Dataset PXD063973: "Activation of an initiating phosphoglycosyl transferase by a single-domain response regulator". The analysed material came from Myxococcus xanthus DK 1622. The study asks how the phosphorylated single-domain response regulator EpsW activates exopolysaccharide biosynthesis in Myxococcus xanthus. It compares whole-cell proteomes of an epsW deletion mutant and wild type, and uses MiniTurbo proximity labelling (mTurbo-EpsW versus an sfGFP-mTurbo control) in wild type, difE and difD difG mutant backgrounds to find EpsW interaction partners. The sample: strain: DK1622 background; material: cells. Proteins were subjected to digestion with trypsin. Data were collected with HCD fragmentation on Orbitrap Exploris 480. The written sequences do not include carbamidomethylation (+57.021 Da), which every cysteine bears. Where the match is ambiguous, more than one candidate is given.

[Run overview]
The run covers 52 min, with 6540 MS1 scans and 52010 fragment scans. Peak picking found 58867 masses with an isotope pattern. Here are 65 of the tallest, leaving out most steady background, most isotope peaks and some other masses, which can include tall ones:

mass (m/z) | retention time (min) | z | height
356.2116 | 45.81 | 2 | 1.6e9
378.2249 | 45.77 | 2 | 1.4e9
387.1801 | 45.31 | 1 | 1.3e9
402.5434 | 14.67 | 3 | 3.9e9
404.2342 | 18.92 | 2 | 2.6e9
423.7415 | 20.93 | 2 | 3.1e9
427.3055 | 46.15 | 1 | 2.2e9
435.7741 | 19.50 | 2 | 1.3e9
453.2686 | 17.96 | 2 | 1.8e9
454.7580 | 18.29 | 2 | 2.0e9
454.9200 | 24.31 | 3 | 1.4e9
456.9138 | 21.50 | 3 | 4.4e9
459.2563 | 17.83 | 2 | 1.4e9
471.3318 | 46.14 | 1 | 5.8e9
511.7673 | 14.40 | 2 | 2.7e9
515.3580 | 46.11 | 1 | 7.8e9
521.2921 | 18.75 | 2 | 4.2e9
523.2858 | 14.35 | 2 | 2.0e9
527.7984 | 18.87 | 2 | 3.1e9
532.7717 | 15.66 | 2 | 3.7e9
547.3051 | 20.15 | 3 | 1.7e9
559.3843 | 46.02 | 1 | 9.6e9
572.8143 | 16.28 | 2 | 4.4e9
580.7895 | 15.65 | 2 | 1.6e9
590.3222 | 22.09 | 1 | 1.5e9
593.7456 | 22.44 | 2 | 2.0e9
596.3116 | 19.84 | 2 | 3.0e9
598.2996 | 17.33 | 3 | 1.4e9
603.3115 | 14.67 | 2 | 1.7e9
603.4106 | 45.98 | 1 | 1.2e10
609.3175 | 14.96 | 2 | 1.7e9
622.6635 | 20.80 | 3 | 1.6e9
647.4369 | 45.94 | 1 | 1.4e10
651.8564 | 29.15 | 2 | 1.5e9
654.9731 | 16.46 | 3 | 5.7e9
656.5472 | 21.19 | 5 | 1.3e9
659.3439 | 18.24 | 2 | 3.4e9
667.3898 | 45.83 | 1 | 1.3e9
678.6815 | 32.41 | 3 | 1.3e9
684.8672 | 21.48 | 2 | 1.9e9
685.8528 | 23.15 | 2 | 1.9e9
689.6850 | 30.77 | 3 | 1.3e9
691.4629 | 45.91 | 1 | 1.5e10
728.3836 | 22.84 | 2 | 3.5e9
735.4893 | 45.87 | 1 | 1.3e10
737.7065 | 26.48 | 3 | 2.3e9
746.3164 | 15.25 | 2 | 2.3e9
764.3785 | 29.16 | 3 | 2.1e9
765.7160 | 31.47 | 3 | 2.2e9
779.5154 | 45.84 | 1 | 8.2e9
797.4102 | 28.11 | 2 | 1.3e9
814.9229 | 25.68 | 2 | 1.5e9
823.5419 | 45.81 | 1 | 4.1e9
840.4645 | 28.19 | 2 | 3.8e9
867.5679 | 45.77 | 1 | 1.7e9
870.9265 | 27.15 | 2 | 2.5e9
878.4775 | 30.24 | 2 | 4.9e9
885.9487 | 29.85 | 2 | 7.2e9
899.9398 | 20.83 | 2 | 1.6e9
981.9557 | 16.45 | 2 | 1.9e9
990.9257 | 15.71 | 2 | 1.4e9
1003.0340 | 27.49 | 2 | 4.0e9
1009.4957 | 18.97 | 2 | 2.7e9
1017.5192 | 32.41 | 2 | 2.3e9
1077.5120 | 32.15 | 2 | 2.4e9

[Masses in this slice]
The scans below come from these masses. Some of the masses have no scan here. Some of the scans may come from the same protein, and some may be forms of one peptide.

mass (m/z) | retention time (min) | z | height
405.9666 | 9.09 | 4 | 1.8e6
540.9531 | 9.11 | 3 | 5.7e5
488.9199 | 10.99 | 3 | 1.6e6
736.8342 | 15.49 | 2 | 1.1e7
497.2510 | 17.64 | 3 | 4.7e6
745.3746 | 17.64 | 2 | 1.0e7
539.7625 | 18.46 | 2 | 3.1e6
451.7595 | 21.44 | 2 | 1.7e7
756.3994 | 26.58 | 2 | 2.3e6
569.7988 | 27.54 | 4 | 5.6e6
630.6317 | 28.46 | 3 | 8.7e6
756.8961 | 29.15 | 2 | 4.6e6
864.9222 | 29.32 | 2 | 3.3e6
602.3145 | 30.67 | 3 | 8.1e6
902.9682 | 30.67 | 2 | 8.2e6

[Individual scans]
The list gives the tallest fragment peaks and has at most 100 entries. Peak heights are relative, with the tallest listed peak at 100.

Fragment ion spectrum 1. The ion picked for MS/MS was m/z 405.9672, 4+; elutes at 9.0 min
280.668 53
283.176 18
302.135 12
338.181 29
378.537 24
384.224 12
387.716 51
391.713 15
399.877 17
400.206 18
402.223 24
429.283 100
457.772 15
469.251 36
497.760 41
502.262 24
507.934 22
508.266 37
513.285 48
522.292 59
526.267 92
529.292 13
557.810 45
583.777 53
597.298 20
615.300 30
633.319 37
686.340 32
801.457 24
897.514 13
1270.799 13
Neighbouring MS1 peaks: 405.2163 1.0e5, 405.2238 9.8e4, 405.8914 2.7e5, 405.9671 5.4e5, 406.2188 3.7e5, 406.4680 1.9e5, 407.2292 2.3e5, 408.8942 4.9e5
Explained peaks: 280.668 -> y4++, 338.181 -> y5++, 387.716 -> y6++, 469.251 -> y7++, 497.760 -> y8++, 526.267 -> y9++, 583.777 -> y10++, 633.319 -> y11++, 507.934 -> y13+++, 508.266 -> y13+++ iso1
ID: VKQVN(+0.98)GGYVDQTRR
Probability correct: 0.99
Alternatives: none in contention
Protein: TldD protein (tldD, Q1D9D5)

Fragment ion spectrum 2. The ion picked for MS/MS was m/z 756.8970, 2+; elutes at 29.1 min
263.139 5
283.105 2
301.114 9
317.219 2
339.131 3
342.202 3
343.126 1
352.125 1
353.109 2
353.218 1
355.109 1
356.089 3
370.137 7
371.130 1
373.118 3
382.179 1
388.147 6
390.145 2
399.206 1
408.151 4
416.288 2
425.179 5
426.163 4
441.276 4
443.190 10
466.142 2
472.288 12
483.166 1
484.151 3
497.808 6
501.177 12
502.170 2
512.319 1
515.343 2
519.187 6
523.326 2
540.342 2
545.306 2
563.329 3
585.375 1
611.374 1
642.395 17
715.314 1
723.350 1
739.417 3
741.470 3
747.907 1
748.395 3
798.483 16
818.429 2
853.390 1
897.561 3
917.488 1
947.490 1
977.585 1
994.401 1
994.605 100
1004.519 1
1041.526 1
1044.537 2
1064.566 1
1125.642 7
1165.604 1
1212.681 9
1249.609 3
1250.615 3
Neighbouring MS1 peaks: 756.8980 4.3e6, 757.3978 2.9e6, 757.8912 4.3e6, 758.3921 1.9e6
Explained peaks: 472.288 -> y4, 585.375 -> y5, 642.395 -> y6, 741.470 -> y7, 798.483 -> y8, 897.561 -> y9, 994.605 -> y10, 497.808 -> y10++, 1125.642 -> y11, 563.329 -> y11++, 1212.681 -> y12, 301.114 -> b3, 388.147 -> b4, 519.187 -> b5, 715.314 -> b7, 977.585 -> y10-NH3, 283.105 -> b3-H2O, 370.137 -> b4-H2O, 501.177 -> b5-H2O, 502.170 -> b5-NH3, 853.390 -> b9-H2O, 748.395 -> p-NH3++, 353.218 -> internal-PVGV, 523.326 -> internal-PVGVGL
ID: N(+0.98)GQSMPVGVGLPTVR
Probability correct: 0.98
Alternatives: none in contention
Protein: TldD protein (tldD, Q1D9D5)

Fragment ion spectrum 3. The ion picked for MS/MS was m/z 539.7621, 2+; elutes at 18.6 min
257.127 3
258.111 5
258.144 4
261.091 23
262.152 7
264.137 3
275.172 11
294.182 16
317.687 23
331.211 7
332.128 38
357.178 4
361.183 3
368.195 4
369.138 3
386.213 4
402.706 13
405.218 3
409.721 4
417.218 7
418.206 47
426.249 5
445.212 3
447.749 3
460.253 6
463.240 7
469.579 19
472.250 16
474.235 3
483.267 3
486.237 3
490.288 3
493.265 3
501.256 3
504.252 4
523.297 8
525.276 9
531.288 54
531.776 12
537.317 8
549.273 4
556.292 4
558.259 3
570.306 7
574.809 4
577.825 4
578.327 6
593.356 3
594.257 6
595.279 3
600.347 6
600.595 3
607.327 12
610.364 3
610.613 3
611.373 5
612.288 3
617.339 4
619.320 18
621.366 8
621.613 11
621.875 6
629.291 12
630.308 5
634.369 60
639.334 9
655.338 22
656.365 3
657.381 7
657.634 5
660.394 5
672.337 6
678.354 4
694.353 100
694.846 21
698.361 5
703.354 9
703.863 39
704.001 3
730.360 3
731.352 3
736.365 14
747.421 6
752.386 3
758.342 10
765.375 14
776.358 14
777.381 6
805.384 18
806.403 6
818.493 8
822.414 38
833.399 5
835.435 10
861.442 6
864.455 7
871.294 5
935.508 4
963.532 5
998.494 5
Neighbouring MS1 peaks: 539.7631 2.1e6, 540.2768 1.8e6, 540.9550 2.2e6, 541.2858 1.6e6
Explained peaks: no ion series assigned
ID: not identified
Some peaks fit a peptide that may have been co-isolated: MEAIPPAPPR, charge 2, m/z 539.79; its peaks: 261.091 -> b2, 332.128 -> b3, 445.212 -> b4, 537.317 -> y5, 634.369 -> y6, 818.493 -> y8

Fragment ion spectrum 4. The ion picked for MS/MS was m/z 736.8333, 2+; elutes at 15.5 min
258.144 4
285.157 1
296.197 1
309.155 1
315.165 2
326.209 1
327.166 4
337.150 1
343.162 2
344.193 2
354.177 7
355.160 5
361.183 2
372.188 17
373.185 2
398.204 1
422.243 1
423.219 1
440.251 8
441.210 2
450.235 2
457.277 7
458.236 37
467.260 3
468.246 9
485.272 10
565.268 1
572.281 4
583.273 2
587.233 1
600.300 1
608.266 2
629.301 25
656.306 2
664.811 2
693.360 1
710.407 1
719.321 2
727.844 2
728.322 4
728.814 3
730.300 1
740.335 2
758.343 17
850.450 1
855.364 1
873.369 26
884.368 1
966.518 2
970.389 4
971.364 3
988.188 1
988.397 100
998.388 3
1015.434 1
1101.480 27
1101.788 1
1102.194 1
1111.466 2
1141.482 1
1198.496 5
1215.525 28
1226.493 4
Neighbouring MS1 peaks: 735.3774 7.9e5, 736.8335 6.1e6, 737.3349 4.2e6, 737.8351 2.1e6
Explained peaks: 361.183 -> y3, 458.236 -> y4, 572.281 -> y5, 629.301 -> y6, 758.343 -> y7, 873.369 -> y8, 988.397 -> y9, 1101.480 -> y10, 1215.525 -> y11, 608.266 -> y11++, 664.811 -> y12++, 258.144 -> b3, 372.188 -> b4, 485.272 -> b5, 600.300 -> b6, 1015.434 -> b10, 441.210 -> y4-NH3, 740.335 -> y7-H2O, 855.364 -> y8-H2O, 970.389 -> y9-H2O, 971.364 -> y9-NH3, 1198.496 -> y11-NH3, 354.177 -> b4-H2O, 355.160 -> b4-NH3, 467.260 -> b5-H2O, 468.246 -> b5-NH3, 583.273 -> b6-NH3, 884.368 -> b9-NH3, 344.193 -> a4, 457.277 -> a5, 728.322 -> p-NH3++, 315.165 -> internal-SIN, 343.162 -> internal-NID
ID: GSINIDDEGNPGER
Probability correct: 0.99
Alternatives: none in contention
Protein: TldD protein (tldD, Q1D9D5)

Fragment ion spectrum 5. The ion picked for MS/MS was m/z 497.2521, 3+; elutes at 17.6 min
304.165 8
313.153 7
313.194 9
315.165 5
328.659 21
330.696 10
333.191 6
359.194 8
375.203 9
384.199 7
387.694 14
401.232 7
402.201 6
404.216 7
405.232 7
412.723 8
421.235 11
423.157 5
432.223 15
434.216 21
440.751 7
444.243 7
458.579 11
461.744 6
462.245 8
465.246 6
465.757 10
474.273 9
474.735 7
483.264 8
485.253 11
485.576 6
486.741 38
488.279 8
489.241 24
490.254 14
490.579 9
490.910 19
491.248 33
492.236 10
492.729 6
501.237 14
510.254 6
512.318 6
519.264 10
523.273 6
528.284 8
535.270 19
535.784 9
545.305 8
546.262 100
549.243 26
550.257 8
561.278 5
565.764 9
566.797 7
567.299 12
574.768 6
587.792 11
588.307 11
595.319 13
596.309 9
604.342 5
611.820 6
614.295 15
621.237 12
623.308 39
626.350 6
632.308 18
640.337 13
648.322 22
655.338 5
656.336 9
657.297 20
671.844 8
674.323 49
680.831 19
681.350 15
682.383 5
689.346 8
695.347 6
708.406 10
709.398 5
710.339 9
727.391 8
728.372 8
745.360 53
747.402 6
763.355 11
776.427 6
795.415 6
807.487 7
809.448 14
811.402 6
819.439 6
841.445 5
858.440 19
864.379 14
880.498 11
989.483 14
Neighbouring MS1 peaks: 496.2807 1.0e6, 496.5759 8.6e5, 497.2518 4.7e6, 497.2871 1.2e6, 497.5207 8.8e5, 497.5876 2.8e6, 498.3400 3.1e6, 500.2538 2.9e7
Explained peaks: 304.165 -> y2, 375.203 -> y3, 432.223 -> y4, 489.241 -> y5, 546.262 -> y6, 674.323 -> y7, 745.360 -> y8, 858.440 -> y9, 989.483 -> y10, 402.201 -> b5, 632.308 -> b7, 657.297 -> y7-NH3, 328.659 -> y7-H2O++, 486.741 -> y10-NH3++, 535.784 -> y11-H2O++, 313.153 -> b4-H2O, 483.264 -> b6-H2O, 614.295 -> b7-H2O, 727.391 -> b8-H2O, 491.248 -> p-H2O+++, 359.194 -> internal-STAV
ID: AASTAVMIAQGGGAER
Probability correct: 0.99
Alternatives: none in contention
Protein: TldD protein (tldD, Q1D9D5)

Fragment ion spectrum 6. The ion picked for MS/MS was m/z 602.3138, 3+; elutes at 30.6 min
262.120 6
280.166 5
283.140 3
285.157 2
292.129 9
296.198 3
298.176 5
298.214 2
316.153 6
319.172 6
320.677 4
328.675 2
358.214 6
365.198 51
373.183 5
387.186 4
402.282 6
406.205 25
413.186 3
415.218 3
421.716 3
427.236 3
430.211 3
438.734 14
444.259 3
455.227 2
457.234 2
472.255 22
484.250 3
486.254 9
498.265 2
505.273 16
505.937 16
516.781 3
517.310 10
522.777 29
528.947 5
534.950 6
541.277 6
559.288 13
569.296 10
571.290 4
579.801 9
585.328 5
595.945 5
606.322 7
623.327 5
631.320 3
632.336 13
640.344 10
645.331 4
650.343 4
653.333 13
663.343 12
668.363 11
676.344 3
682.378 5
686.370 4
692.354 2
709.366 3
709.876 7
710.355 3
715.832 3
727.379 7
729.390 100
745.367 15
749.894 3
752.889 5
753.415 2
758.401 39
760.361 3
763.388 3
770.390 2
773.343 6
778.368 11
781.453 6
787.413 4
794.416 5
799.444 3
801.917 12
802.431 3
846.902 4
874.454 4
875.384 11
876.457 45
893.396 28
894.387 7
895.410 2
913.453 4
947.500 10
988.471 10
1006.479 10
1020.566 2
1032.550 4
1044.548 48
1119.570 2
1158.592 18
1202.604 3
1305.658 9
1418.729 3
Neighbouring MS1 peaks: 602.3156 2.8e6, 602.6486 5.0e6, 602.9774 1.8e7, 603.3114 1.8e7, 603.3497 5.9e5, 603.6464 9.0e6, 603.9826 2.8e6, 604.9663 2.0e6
Explained peaks: 319.172 -> y3, 406.205 -> y4, 505.273 -> y5, 606.322 -> y6, 663.343 -> y7, 778.368 -> y8, 893.396 -> y9, 1006.479 -> y10, 1119.570 -> y11, 486.254 -> b5, 585.328 -> b6, 686.370 -> b7, 645.331 -> y7-H2O, 760.361 -> y8-H2O, 875.384 -> y9-H2O, 988.471 -> y10-H2O, 1202.604 -> y12-H2O, 668.363 -> b7-H2O, 781.453 -> b8-H2O, 316.153 -> internal-SDL, 387.186 -> internal-ASDL, 415.218 -> internal-SDLV
ID: VASDLVTIIDDGTVSSGR
Probability correct: 0.99
Alternatives: none in contention
Protein: TldD protein (tldD, Q1D9D5)
Probable second peptide in the scan: GFSPLFNPAFPDDVKR, charge 3, m/z 602.98; its peaks: 292.129 -> b3, 402.282 -> y3, 517.310 -> y4, 632.336 -> y5, 729.390 -> y6, 876.457 -> y7, 947.500 -> y8, 1044.548 -> y9, 1158.592 -> y10, 1305.658 -> y11

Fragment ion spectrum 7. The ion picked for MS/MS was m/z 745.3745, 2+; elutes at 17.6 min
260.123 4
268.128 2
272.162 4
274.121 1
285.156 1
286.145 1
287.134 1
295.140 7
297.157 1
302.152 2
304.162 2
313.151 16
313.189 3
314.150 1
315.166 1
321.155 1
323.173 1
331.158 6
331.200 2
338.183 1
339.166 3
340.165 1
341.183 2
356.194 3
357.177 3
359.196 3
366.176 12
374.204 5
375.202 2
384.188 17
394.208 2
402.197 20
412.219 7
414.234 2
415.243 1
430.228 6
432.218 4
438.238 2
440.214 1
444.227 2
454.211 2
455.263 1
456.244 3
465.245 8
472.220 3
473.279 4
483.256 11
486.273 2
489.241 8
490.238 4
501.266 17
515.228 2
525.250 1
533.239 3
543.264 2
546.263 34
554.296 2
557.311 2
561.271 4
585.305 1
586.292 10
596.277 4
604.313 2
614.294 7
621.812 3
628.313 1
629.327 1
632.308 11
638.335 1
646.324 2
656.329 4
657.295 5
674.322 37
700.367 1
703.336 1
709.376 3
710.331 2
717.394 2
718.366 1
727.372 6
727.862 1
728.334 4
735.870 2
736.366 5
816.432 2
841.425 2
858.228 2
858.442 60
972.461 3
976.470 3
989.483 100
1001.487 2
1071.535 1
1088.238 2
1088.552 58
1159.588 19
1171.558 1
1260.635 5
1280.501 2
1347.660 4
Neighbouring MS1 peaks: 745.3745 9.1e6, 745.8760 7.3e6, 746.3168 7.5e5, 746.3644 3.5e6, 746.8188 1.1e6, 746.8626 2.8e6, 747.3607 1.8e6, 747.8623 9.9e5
The same neutral mass as scan 5, in a different charge state and at about the same time. The peaks in common include scan 5's y2, y3, y4, y5, y6, y7, y9 and y10.
Explained peaks: 304.162 -> y2, 375.202 -> y3, 432.218 -> y4, 489.241 -> y5, 546.263 -> y6, 674.322 -> y7, 858.442 -> y9, 989.483 -> y10, 1088.552 -> y11, 1159.588 -> y12, 1260.635 -> y13, 1347.660 -> y14, 331.158 -> b4, 402.197 -> b5, 501.266 -> b6, 632.308 -> b7, 816.432 -> b9, 287.134 -> y2-NH3, 472.220 -> y5-NH3, 657.295 -> y7-NH3, 728.334 -> y8-NH3, 972.461 -> y10-NH3, 621.812 -> y13-H2O++, 313.151 -> b4-H2O, 384.188 -> b5-H2O, 483.256 -> b6-H2O, 614.294 -> b7-H2O, 374.204 -> a5, 604.313 -> a7, 736.366 -> p-H2O++, 260.123 -> internal-AST, 272.162 -> internal-TAV, 302.152 -> internal-AVM, 313.189 -> internal-IAQ, 444.227 -> internal-MIAQ
ID: AASTAVMIAQGGGAER
Probability correct: 0.99
Alternatives: none in contention
Protein: TldD protein (tldD, Q1D9D5)

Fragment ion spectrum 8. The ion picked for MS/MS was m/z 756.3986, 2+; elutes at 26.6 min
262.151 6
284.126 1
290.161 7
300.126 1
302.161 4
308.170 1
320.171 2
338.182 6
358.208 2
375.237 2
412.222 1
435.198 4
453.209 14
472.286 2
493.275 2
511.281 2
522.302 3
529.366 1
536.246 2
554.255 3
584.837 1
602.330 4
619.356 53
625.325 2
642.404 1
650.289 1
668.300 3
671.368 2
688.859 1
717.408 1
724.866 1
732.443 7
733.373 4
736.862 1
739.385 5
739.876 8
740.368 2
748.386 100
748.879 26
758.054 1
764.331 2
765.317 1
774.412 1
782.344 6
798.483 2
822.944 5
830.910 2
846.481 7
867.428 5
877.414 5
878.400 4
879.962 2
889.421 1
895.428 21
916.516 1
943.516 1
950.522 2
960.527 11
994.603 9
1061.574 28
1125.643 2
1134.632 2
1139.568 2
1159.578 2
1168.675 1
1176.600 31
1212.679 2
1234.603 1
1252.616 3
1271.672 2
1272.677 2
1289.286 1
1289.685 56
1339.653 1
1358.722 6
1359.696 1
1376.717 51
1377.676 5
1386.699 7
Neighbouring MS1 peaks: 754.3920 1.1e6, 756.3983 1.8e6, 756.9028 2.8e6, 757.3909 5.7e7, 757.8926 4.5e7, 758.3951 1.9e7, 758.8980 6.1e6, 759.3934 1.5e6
Relative to scan 2, the neutral mass is about 1.00 Da lighter. Shared peaks include that scan's y4, y8, y10, y11 and y12. Moved by the same mass: that scan's b3 to 300.126.
Explained peaks: 375.237 -> y3, 472.286 -> y4, 798.483 -> y8, 994.603 -> y10, 1125.643 -> y11, 1212.679 -> y12, 300.126 -> b3, 358.208 -> y3-NH3
ID: NGQSMPVGVGLPTVR
Probability correct: 0.90
Alternatives: none in contention
Protein: TldD protein (tldD, Q1D9D5)
Probable second peptide in the scan: HSLDTNNIPFLSR, charge 2, m/z 757.39; its peaks: 262.151 -> y2, 338.182 -> b3, 453.209 -> b4, 522.302 -> y4, 554.255 -> b5, 619.356 -> y5, 668.300 -> b6, 732.443 -> y6, 782.344 -> b7, 846.481 -> y7, 895.428 -> b8, 960.527 -> y8, 1061.574 -> y9, 1176.600 -> y10, 1289.685 -> y11, 1376.717 -> y12

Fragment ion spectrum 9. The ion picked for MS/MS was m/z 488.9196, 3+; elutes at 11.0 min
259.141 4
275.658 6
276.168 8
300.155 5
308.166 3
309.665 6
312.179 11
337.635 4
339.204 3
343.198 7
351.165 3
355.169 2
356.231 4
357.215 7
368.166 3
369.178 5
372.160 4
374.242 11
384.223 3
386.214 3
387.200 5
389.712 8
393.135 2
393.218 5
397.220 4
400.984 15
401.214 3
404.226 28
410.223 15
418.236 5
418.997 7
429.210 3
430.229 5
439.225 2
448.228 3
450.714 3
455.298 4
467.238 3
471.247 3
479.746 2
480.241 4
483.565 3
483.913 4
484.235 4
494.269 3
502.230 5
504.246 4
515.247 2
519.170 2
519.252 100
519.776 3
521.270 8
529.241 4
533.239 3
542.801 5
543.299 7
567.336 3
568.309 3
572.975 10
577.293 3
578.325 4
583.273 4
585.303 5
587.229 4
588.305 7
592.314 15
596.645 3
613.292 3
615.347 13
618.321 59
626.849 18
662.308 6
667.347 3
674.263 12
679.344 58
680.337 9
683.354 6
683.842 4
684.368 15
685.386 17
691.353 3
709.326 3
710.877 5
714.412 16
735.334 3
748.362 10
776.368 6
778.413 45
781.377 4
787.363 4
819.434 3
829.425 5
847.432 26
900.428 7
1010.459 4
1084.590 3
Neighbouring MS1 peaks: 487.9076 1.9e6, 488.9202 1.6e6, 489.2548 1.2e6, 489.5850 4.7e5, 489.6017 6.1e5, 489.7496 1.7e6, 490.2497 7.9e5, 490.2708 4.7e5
Explained peaks: 276.168 -> y2, 404.226 -> y3, 519.252 -> y4, 618.321 -> y5, 309.665 -> y5++, 781.377 -> y6, 1010.459 -> y9, 356.231 -> b3, 455.298 -> b4, 684.368 -> b7, 847.432 -> b8, 259.141 -> y2-NH3, 386.214 -> y3-H2O, 387.200 -> y3-NH3, 502.230 -> y4-NH3, 339.204 -> b3-NH3, 667.347 -> b7-NH3, 829.425 -> b8-H2O, 819.434 -> a8
ID: VKQVN(+0.98)GGYVDQTR
Probability correct: 0.95
Alternatives: none in contention
Protein: TldD protein (tldD, Q1D9D5)

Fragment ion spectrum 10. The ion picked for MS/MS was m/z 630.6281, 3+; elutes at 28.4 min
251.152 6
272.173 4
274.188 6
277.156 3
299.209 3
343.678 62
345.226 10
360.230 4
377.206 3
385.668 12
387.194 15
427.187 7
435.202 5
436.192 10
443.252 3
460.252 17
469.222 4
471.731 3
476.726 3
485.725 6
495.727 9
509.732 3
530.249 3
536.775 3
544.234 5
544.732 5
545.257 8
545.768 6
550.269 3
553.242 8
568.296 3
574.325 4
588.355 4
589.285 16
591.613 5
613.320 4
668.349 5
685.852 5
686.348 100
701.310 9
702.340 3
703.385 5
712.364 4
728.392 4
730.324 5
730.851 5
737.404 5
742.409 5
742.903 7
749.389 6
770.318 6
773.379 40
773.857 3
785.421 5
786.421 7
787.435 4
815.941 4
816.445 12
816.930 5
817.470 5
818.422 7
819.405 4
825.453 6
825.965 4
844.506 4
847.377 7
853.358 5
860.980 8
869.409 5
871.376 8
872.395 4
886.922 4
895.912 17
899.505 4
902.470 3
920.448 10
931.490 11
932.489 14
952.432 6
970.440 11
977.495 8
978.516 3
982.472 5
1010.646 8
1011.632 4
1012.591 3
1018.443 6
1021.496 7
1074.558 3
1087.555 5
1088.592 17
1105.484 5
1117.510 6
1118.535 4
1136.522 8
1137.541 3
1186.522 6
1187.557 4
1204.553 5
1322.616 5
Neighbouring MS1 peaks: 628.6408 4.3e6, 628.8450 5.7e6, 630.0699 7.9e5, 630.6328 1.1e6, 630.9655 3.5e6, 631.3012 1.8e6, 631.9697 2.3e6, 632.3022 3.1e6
Explained peaks: 345.226 -> y3, 460.252 -> y4, 686.348 -> y6, 343.678 -> y6++, 773.379 -> y7, 387.194 -> y7++, 920.448 -> y8, 1021.496 -> y9, 1136.522 -> y10, 1322.616 -> y11, 773.857 -> y13++, 847.377 -> y14++, 895.912 -> y15++, 568.296 -> b5, 435.202 -> b7++, 970.440 -> b8, 485.725 -> b8++, 1117.510 -> b9, 1204.553 -> b10, 952.432 -> b8-H2O, 476.726 -> b8-H2O++, 1186.522 -> b10-H2O, 469.222 -> internal-PFSH
ID: VPFSHWDTFSPEDVAR
Probability correct: 0.90
Alternatives: none in contention
Protein: TldD protein (tldD, Q1D9D5)

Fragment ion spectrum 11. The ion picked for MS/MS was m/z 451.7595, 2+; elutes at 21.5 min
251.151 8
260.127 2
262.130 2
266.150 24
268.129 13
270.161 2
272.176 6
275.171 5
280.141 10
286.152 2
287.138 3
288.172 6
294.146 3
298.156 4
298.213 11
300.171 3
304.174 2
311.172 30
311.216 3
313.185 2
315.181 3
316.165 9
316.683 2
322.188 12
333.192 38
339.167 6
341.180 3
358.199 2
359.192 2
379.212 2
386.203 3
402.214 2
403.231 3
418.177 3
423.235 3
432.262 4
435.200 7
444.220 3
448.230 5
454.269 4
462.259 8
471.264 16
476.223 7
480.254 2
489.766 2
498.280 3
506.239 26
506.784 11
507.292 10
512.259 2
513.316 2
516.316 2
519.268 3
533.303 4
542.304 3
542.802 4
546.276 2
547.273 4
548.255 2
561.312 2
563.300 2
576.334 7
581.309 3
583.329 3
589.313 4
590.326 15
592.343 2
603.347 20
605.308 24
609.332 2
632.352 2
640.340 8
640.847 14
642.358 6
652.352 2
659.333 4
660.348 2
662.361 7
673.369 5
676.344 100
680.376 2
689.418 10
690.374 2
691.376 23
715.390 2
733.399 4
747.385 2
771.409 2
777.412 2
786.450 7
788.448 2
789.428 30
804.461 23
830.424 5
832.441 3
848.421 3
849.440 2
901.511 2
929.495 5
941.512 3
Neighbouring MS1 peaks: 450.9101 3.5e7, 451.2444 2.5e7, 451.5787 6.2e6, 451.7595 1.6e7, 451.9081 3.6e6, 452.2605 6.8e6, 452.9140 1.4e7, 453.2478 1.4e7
Explained peaks: 435.200 -> y3, 506.239 -> y4, 605.308 -> y5, 676.344 -> y6, 789.428 -> y7, 298.213 -> b3, 286.152 -> y2-H2O, 287.138 -> y2-NH3, 418.177 -> y3-NH3
ID: LLAVAMER
Probability correct: 0.85
Alternatives: none in contention
Protein: TldD protein (tldD, Q1D9D5)

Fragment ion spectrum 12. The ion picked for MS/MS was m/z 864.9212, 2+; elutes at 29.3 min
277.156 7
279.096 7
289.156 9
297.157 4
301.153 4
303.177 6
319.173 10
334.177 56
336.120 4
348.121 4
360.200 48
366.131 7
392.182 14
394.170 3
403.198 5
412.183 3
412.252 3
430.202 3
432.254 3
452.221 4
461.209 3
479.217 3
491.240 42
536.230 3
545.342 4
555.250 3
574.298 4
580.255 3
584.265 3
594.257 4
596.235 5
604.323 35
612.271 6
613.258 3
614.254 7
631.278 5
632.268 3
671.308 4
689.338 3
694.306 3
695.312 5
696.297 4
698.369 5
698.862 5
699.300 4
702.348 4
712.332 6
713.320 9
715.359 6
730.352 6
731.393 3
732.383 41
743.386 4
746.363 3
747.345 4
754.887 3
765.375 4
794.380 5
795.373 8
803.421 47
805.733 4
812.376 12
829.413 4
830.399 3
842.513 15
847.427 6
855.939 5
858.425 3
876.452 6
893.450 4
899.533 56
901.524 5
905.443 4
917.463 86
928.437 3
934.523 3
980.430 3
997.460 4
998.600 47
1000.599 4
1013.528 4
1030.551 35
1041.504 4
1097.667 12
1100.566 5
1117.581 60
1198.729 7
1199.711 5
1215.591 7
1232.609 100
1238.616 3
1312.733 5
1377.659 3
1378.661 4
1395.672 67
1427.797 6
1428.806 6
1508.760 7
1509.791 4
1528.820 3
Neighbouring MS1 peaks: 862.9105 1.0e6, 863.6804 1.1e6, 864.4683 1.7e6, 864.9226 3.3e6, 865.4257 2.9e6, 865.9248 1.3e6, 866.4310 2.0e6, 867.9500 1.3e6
Explained peaks: 303.177 -> y2, 360.200 -> y3, 491.240 -> y4, 604.323 -> y5, 732.383 -> y6, 803.421 -> y7, 917.463 -> y8, 1030.551 -> y9, 1117.581 -> y10, 1232.609 -> y11, 1395.672 -> y12, 1508.760 -> y13, 754.887 -> y13++, 334.177 -> b3, 612.271 -> b5, 699.300 -> b6, 812.376 -> b7, 997.460 -> b9, 1238.616 -> b11, 715.359 -> y6-NH3, 1013.528 -> y9-NH3, 1215.591 -> y11-NH3, 1377.659 -> y12-H2O, 689.338 -> y12-H2O++, 746.363 -> y13-NH3++, 594.257 -> b5-H2O, 794.380 -> b7-H2O, 980.430 -> b9-NH3, 671.308 -> a6, 277.156 -> internal-YL, 279.096 -> internal-YD, 348.121 -> internal-YDS-H2O, 366.131 -> internal-YDS, 392.182 -> internal-LYD, 479.217 -> internal-LYDS, 555.250 -> internal-YLYD, 1378.661 -> y12-H2O iso1
ID: GYLYDSLNAQLMGQR
Probability correct: 0.99
Alternatives: none in contention
Protein: TldD protein (tldD, Q1D9D5)

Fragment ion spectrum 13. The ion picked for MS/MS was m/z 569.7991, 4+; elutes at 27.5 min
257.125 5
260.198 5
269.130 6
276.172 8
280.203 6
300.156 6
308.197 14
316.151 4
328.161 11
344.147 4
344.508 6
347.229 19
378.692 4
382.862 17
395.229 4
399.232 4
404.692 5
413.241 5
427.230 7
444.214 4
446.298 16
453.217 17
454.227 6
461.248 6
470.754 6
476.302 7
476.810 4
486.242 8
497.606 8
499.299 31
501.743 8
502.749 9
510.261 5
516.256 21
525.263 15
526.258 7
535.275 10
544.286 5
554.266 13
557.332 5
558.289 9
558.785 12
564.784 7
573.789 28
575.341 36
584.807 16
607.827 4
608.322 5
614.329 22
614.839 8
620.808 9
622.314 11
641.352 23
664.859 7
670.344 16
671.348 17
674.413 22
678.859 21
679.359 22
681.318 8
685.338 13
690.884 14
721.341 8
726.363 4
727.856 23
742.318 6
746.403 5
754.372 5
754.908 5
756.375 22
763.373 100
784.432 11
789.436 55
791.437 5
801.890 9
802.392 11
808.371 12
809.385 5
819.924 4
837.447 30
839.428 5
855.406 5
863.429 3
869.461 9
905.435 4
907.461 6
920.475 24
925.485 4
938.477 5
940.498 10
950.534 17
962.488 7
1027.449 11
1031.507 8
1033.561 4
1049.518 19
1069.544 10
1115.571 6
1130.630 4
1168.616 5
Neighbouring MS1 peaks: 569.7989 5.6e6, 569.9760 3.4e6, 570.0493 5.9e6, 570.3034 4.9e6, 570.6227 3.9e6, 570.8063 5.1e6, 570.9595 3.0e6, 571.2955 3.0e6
Explained peaks: 260.198 -> y2, 347.229 -> y3, 446.298 -> y4, 575.341 -> y5, 674.413 -> y6, 789.436 -> y7, 920.475 -> y8, 1033.561 -> y9, 726.363 -> b7, 962.488 -> b9, 1049.518 -> b10, 525.263 -> b10++, 573.789 -> b11++, 382.862 -> b11+++, 622.314 -> b12++, 678.859 -> b13++, 801.890 -> b15++, 557.332 -> y5-H2O, 1031.507 -> b10-H2O, 516.256 -> b10-H2O++, 564.784 -> b11-H2O++, 308.197 -> internal-PPL, 316.151 -> internal-EVS, 344.147 -> internal-DVE, 395.229 -> internal-SPPL, 554.266 -> internal-PPLMD, 721.341 -> internal-PSHYHV, 679.359 -> b13++ iso1, 802.392 -> b15++ iso1
ID: AAVPSHYHVSPPLMDVEVSLK
Probability correct: 0.99
Alternatives: none in contention
Protein: TldD protein (tldD, Q1D9D5)

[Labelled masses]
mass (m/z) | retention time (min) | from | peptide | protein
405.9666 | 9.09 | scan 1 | VKQVN(+0.98)GGYVDQTRR | tldD
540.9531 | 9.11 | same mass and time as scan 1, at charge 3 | VKQVN(+0.98)GGYVDQTRR | tldD
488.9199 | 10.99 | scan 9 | VKQVN(+0.98)GGYVDQTR | tldD
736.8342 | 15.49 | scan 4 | GSINIDDEGNPGER | tldD
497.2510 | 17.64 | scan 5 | AASTAVMIAQGGGAER | tldD
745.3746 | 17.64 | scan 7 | AASTAVMIAQGGGAER | tldD
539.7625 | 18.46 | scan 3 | unknown | -
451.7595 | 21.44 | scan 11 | LLAVAMER | tldD
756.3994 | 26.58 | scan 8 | NGQSMPVGVGLPTVR | tldD
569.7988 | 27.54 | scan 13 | AAVPSHYHVSPPLMDVEVSLK | tldD
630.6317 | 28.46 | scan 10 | VPFSHWDTFSPEDVAR | tldD
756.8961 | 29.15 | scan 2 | N(+0.98)GQSMPVGVGLPTVR | tldD
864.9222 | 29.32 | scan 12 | GYLYDSLNAQLMGQR | tldD
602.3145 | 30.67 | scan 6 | VASDLVTIIDDGTVSSGR | tldD
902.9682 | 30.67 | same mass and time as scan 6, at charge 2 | VASDLVTIIDDGTVSSGR | tldD

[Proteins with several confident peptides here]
- Scans 1, 2, 4, 5, 6, 7, 8, 9, 10, 11, 12 and 13: 10 peptides of TldD protein (tldD, Q1D9D5). These scans cover residues 38-45, 106-121, 128-148, 166-179, 223-238, 299-330, 341-355 and 467-481 of its 493 residues.